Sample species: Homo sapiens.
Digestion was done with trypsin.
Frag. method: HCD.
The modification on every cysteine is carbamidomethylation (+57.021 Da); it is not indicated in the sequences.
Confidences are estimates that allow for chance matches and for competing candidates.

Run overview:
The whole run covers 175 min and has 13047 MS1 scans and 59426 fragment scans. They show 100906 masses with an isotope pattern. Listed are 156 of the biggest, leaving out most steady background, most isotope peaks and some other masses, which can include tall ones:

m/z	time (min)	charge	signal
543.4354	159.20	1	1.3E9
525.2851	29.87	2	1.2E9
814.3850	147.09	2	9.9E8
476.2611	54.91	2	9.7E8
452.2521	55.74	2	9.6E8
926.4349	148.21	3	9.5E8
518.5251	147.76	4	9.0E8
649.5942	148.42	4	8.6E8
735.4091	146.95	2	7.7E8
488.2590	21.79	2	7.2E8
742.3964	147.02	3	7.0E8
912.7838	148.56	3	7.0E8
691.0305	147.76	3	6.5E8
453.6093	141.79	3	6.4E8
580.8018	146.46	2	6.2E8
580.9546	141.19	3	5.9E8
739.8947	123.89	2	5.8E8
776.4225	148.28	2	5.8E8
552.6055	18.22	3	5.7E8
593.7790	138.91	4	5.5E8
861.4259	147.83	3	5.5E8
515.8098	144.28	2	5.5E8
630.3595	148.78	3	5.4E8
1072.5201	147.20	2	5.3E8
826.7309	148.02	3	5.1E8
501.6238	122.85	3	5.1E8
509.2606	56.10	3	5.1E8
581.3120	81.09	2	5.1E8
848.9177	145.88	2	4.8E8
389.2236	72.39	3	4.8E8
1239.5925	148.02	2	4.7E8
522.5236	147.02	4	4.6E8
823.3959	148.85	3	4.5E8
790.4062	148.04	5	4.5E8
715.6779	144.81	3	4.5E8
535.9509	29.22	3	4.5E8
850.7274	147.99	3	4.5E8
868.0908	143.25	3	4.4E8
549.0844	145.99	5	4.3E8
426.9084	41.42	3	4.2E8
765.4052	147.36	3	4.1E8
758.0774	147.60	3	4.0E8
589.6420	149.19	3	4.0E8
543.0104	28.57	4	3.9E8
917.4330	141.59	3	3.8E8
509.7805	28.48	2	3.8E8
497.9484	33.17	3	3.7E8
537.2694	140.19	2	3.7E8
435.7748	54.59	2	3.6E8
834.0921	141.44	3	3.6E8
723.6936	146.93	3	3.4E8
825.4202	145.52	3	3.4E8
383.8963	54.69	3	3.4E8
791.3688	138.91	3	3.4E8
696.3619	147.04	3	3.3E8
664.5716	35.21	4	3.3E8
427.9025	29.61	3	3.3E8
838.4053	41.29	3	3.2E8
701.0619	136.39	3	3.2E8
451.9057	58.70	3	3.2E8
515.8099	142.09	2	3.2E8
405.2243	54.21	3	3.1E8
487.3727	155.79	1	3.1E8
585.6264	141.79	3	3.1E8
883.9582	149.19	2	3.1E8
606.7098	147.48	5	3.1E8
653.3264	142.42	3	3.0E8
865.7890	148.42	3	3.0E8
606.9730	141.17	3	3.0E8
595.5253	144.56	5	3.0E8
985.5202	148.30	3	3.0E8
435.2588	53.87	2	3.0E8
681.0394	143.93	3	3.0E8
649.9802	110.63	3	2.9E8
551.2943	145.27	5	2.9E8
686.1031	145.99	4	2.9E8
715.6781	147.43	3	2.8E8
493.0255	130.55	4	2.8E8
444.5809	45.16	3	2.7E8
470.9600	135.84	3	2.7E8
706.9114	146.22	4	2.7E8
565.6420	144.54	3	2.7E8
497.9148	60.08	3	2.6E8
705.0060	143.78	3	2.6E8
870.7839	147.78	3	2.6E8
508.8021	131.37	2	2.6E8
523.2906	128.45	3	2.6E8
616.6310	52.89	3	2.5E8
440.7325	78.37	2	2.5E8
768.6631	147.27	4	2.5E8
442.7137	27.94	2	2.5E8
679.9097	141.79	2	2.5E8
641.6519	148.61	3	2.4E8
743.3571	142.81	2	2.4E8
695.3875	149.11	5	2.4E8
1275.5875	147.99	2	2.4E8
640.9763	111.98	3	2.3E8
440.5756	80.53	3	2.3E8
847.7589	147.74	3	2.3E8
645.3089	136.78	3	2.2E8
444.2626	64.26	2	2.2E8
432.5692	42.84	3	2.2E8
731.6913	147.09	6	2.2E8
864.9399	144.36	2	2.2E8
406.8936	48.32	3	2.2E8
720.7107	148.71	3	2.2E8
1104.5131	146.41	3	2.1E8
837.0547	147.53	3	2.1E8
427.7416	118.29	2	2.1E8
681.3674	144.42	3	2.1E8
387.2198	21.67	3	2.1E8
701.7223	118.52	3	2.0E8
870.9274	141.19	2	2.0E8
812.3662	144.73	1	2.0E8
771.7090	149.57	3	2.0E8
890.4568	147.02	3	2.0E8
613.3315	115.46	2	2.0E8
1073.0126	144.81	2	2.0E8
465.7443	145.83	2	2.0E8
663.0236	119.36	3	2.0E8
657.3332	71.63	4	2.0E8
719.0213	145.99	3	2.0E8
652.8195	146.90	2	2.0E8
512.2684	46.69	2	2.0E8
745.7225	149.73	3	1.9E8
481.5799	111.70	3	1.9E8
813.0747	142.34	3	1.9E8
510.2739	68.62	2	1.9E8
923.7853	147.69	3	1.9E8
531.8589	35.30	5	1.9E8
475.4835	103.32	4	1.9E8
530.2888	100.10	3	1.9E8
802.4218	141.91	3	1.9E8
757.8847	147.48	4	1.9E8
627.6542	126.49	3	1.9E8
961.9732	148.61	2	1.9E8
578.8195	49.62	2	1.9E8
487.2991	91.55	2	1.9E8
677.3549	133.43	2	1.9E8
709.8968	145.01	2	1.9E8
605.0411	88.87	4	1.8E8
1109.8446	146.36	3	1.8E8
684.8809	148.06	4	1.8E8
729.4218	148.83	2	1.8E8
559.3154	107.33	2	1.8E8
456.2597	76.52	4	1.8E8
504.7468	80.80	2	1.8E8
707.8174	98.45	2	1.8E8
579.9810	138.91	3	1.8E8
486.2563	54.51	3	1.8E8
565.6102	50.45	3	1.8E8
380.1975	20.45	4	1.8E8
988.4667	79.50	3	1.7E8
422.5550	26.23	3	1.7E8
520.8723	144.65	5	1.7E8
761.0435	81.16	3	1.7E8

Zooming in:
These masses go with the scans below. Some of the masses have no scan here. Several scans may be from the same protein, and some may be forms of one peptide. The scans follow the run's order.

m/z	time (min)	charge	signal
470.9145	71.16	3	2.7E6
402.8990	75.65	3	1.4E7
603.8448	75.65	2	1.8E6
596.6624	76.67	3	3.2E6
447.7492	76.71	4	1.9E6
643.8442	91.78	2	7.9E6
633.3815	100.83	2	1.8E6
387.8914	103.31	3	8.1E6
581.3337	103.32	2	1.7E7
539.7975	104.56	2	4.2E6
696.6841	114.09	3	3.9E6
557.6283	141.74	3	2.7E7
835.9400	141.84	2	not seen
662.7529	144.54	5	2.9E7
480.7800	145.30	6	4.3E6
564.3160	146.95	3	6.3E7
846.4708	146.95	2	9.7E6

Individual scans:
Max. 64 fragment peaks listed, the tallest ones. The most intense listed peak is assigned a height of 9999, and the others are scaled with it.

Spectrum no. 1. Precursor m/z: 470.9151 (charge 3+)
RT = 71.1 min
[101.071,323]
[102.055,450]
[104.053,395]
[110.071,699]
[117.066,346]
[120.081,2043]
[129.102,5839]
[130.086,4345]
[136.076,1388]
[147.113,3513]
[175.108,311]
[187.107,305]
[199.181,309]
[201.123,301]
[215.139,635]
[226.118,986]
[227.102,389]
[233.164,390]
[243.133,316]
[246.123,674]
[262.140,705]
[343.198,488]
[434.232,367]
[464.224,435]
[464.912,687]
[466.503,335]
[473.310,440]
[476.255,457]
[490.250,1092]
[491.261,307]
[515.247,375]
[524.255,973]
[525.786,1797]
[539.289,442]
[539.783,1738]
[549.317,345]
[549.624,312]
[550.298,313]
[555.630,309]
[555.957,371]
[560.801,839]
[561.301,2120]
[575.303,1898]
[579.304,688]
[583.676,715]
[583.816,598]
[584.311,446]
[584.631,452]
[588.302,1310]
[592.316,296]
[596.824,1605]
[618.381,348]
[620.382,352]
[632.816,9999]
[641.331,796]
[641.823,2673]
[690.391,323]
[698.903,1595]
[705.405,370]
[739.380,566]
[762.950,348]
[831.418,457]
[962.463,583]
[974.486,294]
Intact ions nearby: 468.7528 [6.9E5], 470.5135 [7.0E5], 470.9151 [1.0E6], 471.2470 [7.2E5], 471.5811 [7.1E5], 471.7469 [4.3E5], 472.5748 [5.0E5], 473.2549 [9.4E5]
Peak labels:
y1 +K: 147.113
y2 +D: 262.140
y8^2: 491.261
b5^2: 343.198
b7^2 +YM: 490.250
b8^2 +V: 539.783
b9^2 +A: 575.303
b10^2 +D: 632.816
y1-H2O: 129.102
y1-NH3: 130.086
y9-NH3^2: 560.801
b6-NH3: 831.418
b7-NH3: 962.463
a2: 246.123
prec-H2O^3: 464.912
M immonium: 104.053
Y immonium: 136.076
Top candidate: SWRVRYMVADK
Posterior probability: 0.99
Protein: Serine/threonine-protein phosphatase 2A 65 kDa regulatory subunit A alpha isoform (PPP2R1A, P30153)

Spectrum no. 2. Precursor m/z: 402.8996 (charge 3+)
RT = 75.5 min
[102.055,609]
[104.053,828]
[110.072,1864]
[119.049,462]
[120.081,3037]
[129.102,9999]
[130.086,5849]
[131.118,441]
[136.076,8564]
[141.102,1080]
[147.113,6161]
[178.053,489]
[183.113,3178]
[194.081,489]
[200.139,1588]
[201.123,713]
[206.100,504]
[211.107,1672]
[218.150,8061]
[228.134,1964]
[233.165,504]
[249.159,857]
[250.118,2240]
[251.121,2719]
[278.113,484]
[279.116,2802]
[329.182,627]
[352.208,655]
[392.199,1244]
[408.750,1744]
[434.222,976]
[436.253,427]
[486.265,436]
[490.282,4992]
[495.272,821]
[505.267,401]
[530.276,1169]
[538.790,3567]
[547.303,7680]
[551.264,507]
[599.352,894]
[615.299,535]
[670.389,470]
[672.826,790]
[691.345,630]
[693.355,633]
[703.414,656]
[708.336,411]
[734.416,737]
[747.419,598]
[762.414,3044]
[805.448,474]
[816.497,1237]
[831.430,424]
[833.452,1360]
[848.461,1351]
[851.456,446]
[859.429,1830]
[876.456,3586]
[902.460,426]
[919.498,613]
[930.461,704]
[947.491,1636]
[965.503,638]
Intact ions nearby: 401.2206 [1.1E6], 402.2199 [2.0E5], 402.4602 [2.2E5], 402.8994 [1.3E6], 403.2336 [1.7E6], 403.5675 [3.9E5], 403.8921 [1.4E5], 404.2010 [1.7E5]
Peak labels:
y1 +K: 147.113
y2 +A: 218.150
y4 +SE: 434.222
y5 +I: 547.303
y6 +R: 703.414
y6^2: 352.208
y7 +L: 816.497
y7^2: 408.750
y8^2 +Y: 490.282
b2 +LN: 228.134
b8^2: 495.272
y1-H2O: 129.102
y1-NH3: 130.086
y2-NH3: 201.123
y3-H2O: 329.182
y5-NH3: 530.276
y9-NH3^2: 538.790
b2-NH3: 211.107
b4-H2O: 486.265
a2: 200.139
int(NY-CO): 250.118
int(NY): 278.113
E immonium: 102.055
Y immonium: 136.076
Top candidate: LNYLRISEAK
Posterior probability: 0.99
Protein: Biglycan (BGN, P21810)

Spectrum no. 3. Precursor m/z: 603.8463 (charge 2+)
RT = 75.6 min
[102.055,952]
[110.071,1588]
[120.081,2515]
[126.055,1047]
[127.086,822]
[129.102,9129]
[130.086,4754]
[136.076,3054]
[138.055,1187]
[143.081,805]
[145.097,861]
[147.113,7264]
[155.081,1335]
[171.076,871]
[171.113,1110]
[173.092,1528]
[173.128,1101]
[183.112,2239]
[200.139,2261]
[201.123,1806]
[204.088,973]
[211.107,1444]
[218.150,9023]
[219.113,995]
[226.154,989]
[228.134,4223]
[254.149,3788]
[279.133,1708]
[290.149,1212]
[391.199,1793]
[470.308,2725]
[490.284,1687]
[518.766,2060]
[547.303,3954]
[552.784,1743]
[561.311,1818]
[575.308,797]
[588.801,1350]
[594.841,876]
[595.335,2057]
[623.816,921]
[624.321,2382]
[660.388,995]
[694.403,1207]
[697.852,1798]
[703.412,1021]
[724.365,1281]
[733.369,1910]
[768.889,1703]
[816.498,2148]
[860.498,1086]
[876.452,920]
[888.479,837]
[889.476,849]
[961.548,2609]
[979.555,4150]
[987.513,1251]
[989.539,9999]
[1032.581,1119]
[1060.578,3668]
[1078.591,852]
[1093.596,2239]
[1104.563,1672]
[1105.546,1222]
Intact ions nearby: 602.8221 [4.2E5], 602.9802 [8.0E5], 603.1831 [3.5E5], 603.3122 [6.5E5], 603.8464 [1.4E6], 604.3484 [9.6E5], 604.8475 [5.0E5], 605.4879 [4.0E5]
Same neutral mass as scan 2, at another charge and at about the same time. The peaks in common include that scan's b2, y1, y2, y5, y6, y7 and y8^2.
Peak labels:
y1 +K: 147.113
y2 +A: 218.150
y5 +ISE: 547.303
y6 +R: 703.412
y7 +L: 816.498
y8 +Y: 979.555
y8^2: 490.284
y9 +N: 1093.596
b2 +LN: 228.134
b3 +Y: 391.199
b5 +LR: 660.388
b7 +IS: 860.498
b8 +E: 989.539
b9 +A: 1060.578
y1-H2O: 129.102
y1-NH3: 130.086
y2-NH3: 201.123
y8-H2O: 961.548
b2-NH3: 211.107
a2: 200.139
a9: 1032.581
prec-H2O^2: 594.841
prec-NH3^2: 595.335
int(LRIS): 470.308
E immonium: 102.055
Y immonium: 136.076
Top candidate: LNYLRISEAK
Posterior probability: 0.99
Protein: Biglycan (BGN, P21810)

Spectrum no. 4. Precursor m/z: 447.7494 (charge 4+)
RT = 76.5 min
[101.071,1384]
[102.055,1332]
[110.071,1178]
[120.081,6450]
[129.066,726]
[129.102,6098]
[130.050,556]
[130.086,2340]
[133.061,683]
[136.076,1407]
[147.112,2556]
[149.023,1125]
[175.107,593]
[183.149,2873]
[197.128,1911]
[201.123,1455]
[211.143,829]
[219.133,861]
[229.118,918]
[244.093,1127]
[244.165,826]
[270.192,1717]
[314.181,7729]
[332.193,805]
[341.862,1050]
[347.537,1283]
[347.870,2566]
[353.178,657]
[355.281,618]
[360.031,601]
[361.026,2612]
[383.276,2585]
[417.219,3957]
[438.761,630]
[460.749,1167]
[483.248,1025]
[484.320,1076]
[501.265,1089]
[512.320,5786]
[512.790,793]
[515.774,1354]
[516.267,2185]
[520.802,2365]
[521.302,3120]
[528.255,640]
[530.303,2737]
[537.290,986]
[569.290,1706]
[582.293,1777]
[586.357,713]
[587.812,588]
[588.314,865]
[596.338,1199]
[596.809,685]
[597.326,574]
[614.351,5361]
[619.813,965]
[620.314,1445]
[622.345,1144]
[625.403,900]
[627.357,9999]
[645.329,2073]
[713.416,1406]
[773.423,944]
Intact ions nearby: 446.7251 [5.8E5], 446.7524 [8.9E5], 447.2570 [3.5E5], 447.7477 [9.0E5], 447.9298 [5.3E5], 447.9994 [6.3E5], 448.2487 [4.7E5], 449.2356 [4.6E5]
Peak labels:
y1 +K: 147.112
y3 +GQ: 332.193
y5 +QQ: 588.314
y6 +G: 645.329
y7 +K: 773.423
y8^2 +F: 460.749
y10^2 +DQ: 582.293
b2 +RI: 270.192
b3 +L: 383.276
b4 +E: 512.320
b5 +L: 625.403
y1-H2O: 129.102
y1-NH3: 130.086
y3-H2O: 314.181
y9-NH3^2: 516.267
a3: 355.281
a4: 484.320
Q immonium: 101.071
E immonium: 102.055
F immonium: 120.081
Top candidate: RILELDQFKGQQGQK
Posterior probability: 0.99
Protein: X-ray repair cross-complementing protein 6 (XRCC6, P12956)

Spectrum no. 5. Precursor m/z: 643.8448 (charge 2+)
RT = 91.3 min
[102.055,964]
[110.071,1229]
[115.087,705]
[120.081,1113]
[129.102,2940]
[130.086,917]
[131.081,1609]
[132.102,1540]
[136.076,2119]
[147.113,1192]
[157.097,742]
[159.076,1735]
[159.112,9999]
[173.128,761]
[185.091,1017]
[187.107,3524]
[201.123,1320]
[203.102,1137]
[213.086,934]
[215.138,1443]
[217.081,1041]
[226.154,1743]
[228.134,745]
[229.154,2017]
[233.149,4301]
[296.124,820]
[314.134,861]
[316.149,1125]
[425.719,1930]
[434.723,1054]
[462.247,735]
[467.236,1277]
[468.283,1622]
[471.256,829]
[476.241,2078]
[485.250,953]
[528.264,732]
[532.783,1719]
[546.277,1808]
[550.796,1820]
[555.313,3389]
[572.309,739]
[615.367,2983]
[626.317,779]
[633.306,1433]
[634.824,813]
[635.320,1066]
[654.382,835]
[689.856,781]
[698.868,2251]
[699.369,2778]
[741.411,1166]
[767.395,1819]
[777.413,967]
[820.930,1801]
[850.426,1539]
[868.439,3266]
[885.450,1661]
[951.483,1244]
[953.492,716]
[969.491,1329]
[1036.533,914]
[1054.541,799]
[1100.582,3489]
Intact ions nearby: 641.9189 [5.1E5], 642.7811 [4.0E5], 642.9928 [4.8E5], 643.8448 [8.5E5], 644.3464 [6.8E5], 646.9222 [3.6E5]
Peak labels:
y1 +L: 132.102
y2 +T: 233.149
y5 +PDT: 546.277
y6 +S: 633.306
y10: 1100.582
y10^2: 550.796
b2 +SV: 187.107
b6: 654.382
b7 +S: 741.411
b9 +PD: 953.492
b10 +T: 1054.541
y2-H2O: 215.138
y5-H2O: 528.264
b10-H2O: 1036.533
a2: 159.112
int(PDT-H2O): 296.124
int(PDT): 314.134
int(PKEI): 468.283
int(PKEIS): 555.313
E immonium: 102.055
Top candidate: SVPKEISPDTTL
Posterior probability: 0.99
Protein: Biglycan (BGN, P21810)

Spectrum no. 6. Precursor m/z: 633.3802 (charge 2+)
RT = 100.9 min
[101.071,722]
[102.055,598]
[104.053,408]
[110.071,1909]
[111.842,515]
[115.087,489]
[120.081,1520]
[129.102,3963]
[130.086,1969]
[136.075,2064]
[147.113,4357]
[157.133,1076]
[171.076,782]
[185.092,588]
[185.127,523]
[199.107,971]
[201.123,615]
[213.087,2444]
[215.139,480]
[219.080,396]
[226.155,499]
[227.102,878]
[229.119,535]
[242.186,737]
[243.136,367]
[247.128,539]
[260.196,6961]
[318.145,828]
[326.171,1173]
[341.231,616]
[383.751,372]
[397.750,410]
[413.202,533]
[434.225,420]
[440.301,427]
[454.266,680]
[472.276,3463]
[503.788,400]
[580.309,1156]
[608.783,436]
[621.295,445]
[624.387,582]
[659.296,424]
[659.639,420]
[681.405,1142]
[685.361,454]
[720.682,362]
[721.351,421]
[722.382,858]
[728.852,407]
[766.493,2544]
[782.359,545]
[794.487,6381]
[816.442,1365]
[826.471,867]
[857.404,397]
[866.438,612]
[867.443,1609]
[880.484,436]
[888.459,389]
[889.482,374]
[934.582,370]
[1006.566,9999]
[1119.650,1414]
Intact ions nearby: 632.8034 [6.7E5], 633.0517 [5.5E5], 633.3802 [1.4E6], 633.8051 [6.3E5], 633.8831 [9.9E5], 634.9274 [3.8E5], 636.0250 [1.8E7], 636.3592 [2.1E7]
Peak labels:
y1 +K: 147.113
y2 +L: 260.196
y4 +PD: 472.276
y8: 826.471
b2 +LA: 185.127
b3 +R: 341.231
b4 +V: 440.301
b6 +PS: 624.387
b7 +G: 681.405
b8 +L: 794.487
b8^2: 397.750
b10 +PD: 1006.566
b10^2: 503.788
b11 +L: 1119.650
y1-H2O: 129.102
y1-NH3: 130.086
y2-H2O: 242.186
y4-H2O: 454.266
a2: 157.133
a8: 766.493
int(PS): 185.092
int(DL-CO): 201.123
int(PD): 213.087
int(DL): 229.119
int(LPD): 326.171
Top candidate: LARVPSGLPDLK
Posterior probability: 0.99
Protein: Biglycan (BGN, P21810)

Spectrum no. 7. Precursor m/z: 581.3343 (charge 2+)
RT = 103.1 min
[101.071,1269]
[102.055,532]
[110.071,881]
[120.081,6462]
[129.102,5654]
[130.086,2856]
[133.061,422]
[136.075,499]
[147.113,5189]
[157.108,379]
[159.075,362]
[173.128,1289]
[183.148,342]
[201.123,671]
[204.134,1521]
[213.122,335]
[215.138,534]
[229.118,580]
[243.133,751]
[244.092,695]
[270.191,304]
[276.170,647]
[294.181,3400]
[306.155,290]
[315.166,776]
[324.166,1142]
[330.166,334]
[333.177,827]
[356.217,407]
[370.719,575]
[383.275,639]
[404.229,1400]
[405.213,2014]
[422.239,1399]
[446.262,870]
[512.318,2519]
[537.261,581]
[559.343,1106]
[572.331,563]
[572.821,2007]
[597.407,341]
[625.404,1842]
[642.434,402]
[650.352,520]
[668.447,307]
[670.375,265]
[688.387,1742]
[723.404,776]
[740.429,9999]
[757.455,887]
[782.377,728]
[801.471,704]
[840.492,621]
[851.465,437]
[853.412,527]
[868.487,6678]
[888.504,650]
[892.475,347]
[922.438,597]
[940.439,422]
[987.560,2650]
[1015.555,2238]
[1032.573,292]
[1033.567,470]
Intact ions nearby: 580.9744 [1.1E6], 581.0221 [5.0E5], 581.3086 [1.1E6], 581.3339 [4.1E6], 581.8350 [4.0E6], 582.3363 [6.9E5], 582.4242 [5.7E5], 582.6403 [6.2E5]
Against scan 4, this peptide measures about 626.31 Da lighter. The peaks in common include that scan's b2, b3, b4, b5 and y1.
Peak labels:
y1 +K: 147.113
y2 +F: 294.181
y3 +Q: 422.239
y4 +D: 537.261
y5 +L: 650.352
y7 +LE: 892.475
b2 +RI: 270.191
b3 +L: 383.275
b4 +E: 512.318
b5 +L: 625.404
b6 +D: 740.429
b6^2: 370.719
b7 +Q: 868.487
b8 +F: 1015.555
y1-H2O: 129.102
y1-NH3: 130.086
y2-H2O: 276.170
y3-H2O: 404.229
y3-NH3: 405.213
b6-NH3: 723.404
b7-NH3: 851.465
a5: 597.407
a7: 840.492
a8: 987.560
prec-H2O^2: 572.331
prec-NH3^2: 572.821
int(LD-CO): 201.123
int(LE-CO): 215.138
int(LD): 229.118
int(LE): 243.133
int(DQ): 244.092
int(ILE): 356.217
Q immonium: 101.071
E immonium: 102.055
F immonium: 120.081
Top candidate: RILELDQFK
Posterior probability: 0.99
Protein: X-ray repair cross-complementing protein 6 (XRCC6, P12956)
Probably mixed in: VSHVSTGGGASLELLEGK (3+, m/z 580.97): y2 204.134, b3 324.166, y3 333.177, y4 446.262, y5 559.343, y6 688.387, b9 782.377, y7 801.471, b10 853.412, y8 888.504

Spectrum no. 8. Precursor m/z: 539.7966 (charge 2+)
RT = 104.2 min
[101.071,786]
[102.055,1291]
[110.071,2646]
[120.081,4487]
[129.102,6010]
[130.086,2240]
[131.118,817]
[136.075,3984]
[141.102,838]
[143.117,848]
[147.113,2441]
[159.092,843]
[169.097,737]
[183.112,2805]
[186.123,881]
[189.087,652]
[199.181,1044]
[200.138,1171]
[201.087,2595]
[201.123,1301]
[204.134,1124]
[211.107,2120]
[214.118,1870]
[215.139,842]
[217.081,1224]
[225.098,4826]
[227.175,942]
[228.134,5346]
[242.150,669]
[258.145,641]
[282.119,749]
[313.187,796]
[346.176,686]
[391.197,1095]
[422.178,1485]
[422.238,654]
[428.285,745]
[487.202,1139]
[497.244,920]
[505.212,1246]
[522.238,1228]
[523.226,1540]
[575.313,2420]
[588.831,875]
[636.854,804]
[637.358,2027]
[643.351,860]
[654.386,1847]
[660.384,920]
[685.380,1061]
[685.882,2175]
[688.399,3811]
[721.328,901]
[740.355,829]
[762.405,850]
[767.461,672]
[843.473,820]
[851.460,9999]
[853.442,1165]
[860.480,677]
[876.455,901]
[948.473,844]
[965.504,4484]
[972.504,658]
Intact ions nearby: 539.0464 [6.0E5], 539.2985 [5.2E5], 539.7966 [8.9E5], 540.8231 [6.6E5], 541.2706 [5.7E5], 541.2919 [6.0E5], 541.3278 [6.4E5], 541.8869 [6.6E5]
Relative to scan 2, the neutral mass is about 128.10 Da lighter. The peaks in common include that scan's b2. Shifted by that mass: that scan's y6 to 575.313 (y5 here), y7 to 688.399 (y6 here).
Peak labels:
y5: 575.313
y6 +L: 688.399
y7 +Y: 851.460
y8 +N: 965.504
b2 +LN: 228.134
b3 +Y: 391.197
b5 +LR: 660.384
y2-H2O: 201.087
y8-NH3: 948.473
b2-NH3: 211.107
b5-NH3: 643.351
b7-NH3: 843.473
b7-NH3^2: 422.238
b8-NH3: 972.504
a2: 200.138
E immonium: 102.055
Y immonium: 136.075
Top candidate: LNYLRISEA
Posterior probability: 0.99
Protein: Biglycan (BGN, P21810)

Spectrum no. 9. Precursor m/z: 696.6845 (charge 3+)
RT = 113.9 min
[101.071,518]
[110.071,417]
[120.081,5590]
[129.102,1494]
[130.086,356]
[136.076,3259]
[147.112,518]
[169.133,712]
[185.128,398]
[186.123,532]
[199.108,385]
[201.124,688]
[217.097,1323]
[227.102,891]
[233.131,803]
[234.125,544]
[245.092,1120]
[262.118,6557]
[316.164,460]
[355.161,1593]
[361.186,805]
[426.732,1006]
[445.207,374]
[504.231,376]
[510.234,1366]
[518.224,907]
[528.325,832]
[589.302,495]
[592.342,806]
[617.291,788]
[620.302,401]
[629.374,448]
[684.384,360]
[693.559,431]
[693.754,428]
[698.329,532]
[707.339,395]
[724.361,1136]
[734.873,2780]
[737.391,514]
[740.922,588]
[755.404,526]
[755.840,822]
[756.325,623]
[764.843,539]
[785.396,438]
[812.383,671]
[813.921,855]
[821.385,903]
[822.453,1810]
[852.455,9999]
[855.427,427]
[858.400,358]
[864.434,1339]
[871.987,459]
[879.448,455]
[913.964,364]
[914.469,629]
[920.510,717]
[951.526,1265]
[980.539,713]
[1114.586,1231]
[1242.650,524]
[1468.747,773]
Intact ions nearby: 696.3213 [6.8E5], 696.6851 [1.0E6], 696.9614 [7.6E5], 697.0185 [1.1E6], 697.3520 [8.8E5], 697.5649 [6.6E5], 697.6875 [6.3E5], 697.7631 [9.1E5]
Peak labels:
y1 +K: 147.112
y5: 592.342
y6 +Y: 755.404
y7 +P: 852.455
y7^2: 426.732
y8 +V: 951.526
y9 +Y: 1114.586
y10 +Q: 1242.650
y12 +PE: 1468.747
y12^2: 734.873
y13^2 +T: 785.396
y15^2 +TG: 864.434
y16^2 +V: 913.964
b2 +FN: 262.118
b3 +V: 361.186
b6 +TGT: 620.302
y1-H2O: 129.102
y1-NH3: 130.086
y6-H2O: 737.391
y15-H2O^2: 855.427
b2-NH3: 245.092
b4-NH3: 445.207
a2: 234.125
int(TP): 199.108
int(VT): 201.124
int(PE): 227.102
int(PEQ): 355.161
int(PEQY): 518.224
int(PEQYV): 617.291
Q immonium: 101.071
F immonium: 120.081
Y immonium: 136.076
y16^2 iso1: 914.469
Top candidate: FNVTGTPEQYVPYSTTRK
Posterior probability: 0.99
Protein: NADH dehydrogenase [ubiquinone] 1 alpha subcomplex subunit 12 (NDUFA12, Q9UI09)

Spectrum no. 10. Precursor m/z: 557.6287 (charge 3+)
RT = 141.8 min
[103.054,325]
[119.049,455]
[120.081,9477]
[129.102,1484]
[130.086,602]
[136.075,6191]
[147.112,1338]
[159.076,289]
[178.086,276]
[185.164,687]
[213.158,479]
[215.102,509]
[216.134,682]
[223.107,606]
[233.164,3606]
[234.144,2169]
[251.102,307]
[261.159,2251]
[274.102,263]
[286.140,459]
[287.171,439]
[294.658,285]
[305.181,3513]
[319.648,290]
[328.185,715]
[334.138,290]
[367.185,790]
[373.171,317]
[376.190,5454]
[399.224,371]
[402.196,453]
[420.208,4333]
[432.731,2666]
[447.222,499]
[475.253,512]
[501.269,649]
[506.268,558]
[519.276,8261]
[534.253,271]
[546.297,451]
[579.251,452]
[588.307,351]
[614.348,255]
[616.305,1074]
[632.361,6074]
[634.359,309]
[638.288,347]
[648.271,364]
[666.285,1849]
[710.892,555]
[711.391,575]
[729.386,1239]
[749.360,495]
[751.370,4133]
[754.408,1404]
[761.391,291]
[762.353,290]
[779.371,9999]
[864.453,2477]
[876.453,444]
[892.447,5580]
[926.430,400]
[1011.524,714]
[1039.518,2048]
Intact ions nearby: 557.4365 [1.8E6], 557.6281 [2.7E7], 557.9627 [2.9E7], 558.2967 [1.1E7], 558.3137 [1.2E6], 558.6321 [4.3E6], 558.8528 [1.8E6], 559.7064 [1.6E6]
Peak labels:
y1 +K: 147.112
y2 +S: 234.144
y3 +A: 305.181
y4 +D: 420.208
y5 +V: 519.276
y6 +L: 632.361
y13^2: 710.892
y14^2 +S: 754.408
b2 +YS: 251.102
b5 +GRD: 579.251
b6 +S: 666.285
b7 +L: 779.371
b8 +I: 892.447
b9 +F: 1039.518
y1-H2O: 129.102
y1-NH3: 130.086
y2-H2O: 216.134
y3-H2O: 287.171
y4-H2O: 402.196
y5-H2O: 501.269
y6-H2O: 614.348
b6-H2O: 648.271
a2: 223.107
a6: 638.288
a7: 751.370
a8: 864.453
a9: 1011.524
int(AS): 159.076
int(LV-CO): 185.164
int(LV): 213.158
int(VD): 215.102
int(IF-CO): 233.164
int(IF): 261.159
int(DAS): 274.102
int(VDA): 286.140
int(LVD): 328.185
int(VDAS): 373.171
int(LVDA): 399.224
int(FLVD): 475.253
F immonium: 120.081
Y immonium: 136.075
y13^2 iso1: 711.391
Top candidate: YSGRDSLIFLVDASK
Posterior probability: 0.99
Protein: X-ray repair cross-complementing protein 6 (XRCC6, P12956)

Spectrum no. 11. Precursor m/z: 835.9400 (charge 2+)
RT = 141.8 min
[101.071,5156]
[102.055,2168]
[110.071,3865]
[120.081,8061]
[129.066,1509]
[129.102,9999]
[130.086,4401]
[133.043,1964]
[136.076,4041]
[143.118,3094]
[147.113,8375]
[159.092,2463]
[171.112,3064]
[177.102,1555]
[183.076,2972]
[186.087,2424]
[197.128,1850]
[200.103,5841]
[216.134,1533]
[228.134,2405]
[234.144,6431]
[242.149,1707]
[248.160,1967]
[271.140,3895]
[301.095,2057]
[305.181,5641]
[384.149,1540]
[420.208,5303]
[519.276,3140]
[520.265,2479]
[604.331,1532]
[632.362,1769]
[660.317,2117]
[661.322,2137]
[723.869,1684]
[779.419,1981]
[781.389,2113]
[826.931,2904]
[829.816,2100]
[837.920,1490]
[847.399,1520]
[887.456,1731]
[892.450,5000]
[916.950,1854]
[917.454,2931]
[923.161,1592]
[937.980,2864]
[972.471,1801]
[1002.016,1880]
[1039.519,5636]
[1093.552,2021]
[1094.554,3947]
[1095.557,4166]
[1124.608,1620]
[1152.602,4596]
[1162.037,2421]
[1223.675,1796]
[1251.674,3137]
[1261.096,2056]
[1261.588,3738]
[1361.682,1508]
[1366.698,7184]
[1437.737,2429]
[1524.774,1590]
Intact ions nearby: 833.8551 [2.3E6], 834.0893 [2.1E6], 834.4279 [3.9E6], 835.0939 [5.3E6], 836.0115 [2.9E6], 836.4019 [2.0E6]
The same neutral mass as scan 10, at another charge and at about the same time. Shared peaks include that scan's b8, b9, y1, y2, y3, y4, y5 and y6.
Peak labels:
y1 +K: 147.113
y2 +S: 234.144
y3 +A: 305.181
y4 +D: 420.208
y5 +V: 519.276
y6 +L: 632.362
y11^2: 604.331
b8: 892.450
b9 +F: 1039.519
b9^2: 520.265
b10 +L: 1152.602
b11 +V: 1251.674
b12 +D: 1366.698
b13 +A: 1437.737
b14 +S: 1524.774
y1-H2O: 129.102
y1-NH3: 130.086
y2-H2O: 216.134
a10: 1124.608
a11: 1223.675
prec-H2O^2: 826.931
F immonium: 120.081
Y immonium: 136.076
Top candidate: YSGRDSLIFLVDASK
Posterior probability: 0.99
Protein: X-ray repair cross-complementing protein 6 (XRCC6, P12956)

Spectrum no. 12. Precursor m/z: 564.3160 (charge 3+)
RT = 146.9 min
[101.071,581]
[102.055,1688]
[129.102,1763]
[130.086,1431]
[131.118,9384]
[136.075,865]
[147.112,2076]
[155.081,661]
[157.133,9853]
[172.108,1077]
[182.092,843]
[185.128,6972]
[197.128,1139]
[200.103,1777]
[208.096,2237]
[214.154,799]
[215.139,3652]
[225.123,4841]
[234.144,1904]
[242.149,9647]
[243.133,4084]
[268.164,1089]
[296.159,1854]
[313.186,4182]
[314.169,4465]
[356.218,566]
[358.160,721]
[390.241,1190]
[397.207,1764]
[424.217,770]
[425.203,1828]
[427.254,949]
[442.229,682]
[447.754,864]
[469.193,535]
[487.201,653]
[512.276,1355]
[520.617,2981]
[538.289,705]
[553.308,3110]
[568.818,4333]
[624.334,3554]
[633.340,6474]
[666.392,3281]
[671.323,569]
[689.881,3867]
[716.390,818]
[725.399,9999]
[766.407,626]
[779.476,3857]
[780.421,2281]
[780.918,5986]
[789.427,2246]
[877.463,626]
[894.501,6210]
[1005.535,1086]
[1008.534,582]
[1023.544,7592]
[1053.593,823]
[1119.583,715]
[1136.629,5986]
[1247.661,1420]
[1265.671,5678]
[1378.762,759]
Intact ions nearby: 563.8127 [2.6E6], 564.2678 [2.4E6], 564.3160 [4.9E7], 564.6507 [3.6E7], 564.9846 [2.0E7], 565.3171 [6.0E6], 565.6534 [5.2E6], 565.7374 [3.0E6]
Peak labels:
y1 +K: 147.112
y2 +S: 234.144
y3 +Y: 397.207
y4 +R: 553.308
y5 +L: 666.392
y6 +L: 779.476
y6^2: 390.241
y7 +D: 894.501
y7^2: 447.754
y8 +E: 1023.544
y8^2: 512.276
y9 +L: 1136.629
y9^2: 568.818
y10 +E: 1265.671
y10^2: 633.340
y11 +I: 1378.762
y11^2: 689.881
y12^2 +A: 725.399
y13^2 +Q: 789.427
b2 +IQ: 242.149
b3 +A: 313.186
y1-H2O: 129.102
y1-NH3: 130.086
y8-H2O: 1005.535
y10-H2O: 1247.661
y10-H2O^2: 624.334
y12-H2O^2: 716.390
y13-NH3^2: 780.918
b2-NH3: 225.123
b3-NH3: 296.159
b5-NH3: 538.289
a2: 214.154
int(AI-CO): 157.133
int(QA-CO): 172.108
int(AI): 185.128
int(QA): 200.103
int(IE-CO): 215.139
int(IE): 243.133
int(AIE): 314.169
int(IEL): 356.218
int(LED): 358.160
int(AIEL): 427.254
int(QAIE): 442.229
int(ELED): 487.201
Q immonium: 101.071
E immonium: 102.055
Y immonium: 136.075
Top candidate: IQAIELEDLLRYSK
Posterior probability: 0.99
Protein: Biglycan (BGN, P21810)

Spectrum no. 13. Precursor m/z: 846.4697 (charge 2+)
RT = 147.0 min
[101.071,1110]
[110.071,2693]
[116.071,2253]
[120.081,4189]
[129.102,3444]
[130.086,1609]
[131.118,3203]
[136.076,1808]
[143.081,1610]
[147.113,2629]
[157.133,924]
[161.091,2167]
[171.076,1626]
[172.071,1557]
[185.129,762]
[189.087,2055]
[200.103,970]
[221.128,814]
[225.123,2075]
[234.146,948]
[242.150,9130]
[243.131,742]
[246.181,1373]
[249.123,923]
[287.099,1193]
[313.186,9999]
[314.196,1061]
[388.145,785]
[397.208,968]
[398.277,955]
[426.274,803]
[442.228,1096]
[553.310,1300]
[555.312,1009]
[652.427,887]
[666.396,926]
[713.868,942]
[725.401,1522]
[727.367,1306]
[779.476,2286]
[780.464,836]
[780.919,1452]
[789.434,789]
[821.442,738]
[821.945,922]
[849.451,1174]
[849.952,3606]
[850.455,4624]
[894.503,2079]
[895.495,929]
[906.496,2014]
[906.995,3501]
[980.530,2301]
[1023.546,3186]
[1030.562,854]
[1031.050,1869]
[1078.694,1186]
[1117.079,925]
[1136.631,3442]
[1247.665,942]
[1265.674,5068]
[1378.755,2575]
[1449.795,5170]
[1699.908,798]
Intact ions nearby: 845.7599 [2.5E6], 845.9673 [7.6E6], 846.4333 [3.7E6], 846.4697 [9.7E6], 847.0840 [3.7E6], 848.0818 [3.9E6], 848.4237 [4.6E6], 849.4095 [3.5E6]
Peak labels:
y1 +K: 147.113
y2 +S: 234.146
y3 +Y: 397.208
y4 +R: 553.310
y5 +L: 666.396
y6 +L: 779.476
y7 +D: 894.503
y8 +E: 1023.546
y9 +L: 1136.631
y10 +E: 1265.674
y11 +I: 1378.755
y12 +A: 1449.795
y12^2: 725.401
y13^2 +Q: 789.434
b2 +IQ: 242.150
b3 +A: 313.186
b4 +I: 426.274
b5 +E: 555.312
y1-H2O: 129.102
y1-NH3: 130.086
y10-H2O: 1247.665
y13-NH3^2: 780.919
b2-NH3: 225.123
a4: 398.277
int(AI-CO): 157.133
int(AI): 185.129
int(QA): 200.103
int(QAIE): 442.228
Q immonium: 101.071
Y immonium: 136.076
Top candidate: IQAIELEDLLRYSK selected as M+1
Posterior probability: 0.99
Protein: Biglycan (BGN, P21810)

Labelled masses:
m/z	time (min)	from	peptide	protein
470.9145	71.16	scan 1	SWRVRYMVADK	PPP2R1A
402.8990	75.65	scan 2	LNYLRISEAK	BGN
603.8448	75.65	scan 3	LNYLRISEAK	BGN
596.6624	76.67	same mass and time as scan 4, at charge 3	RILELDQFKGQQGQK	XRCC6
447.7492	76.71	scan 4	RILELDQFKGQQGQK	XRCC6
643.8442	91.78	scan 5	SVPKEISPDTTL	BGN
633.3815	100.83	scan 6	LARVPSGLPDLK	BGN
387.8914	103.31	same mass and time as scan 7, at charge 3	RILELDQFK	XRCC6
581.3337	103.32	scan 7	RILELDQFK	XRCC6
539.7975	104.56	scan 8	LNYLRISEA	BGN
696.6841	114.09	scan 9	FNVTGTPEQYVPYSTTRK	NDUFA12
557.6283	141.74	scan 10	YSGRDSLIFLVDASK	XRCC6
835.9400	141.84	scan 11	YSGRDSLIFLVDASK	XRCC6
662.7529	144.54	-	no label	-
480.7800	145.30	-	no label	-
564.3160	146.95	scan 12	IQAIELEDLLRYSK	BGN
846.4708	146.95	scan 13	IQAIELEDLLRYSK selected as M+1	BGN

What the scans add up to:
- Scans 2, 3, 5, 6, 8, 12 and 13: 5 peptides of Biglycan (BGN, P21810). These scans cover residues 83-94, 210-219, 241-254 and 289-300 of its 368 residues.
- Scans 4, 7, 10 and 11: 3 peptides of X-ray repair cross-complementing protein 6 (XRCC6, P12956). These scans cover residues 32-46 and 115-129 of its 609 residues.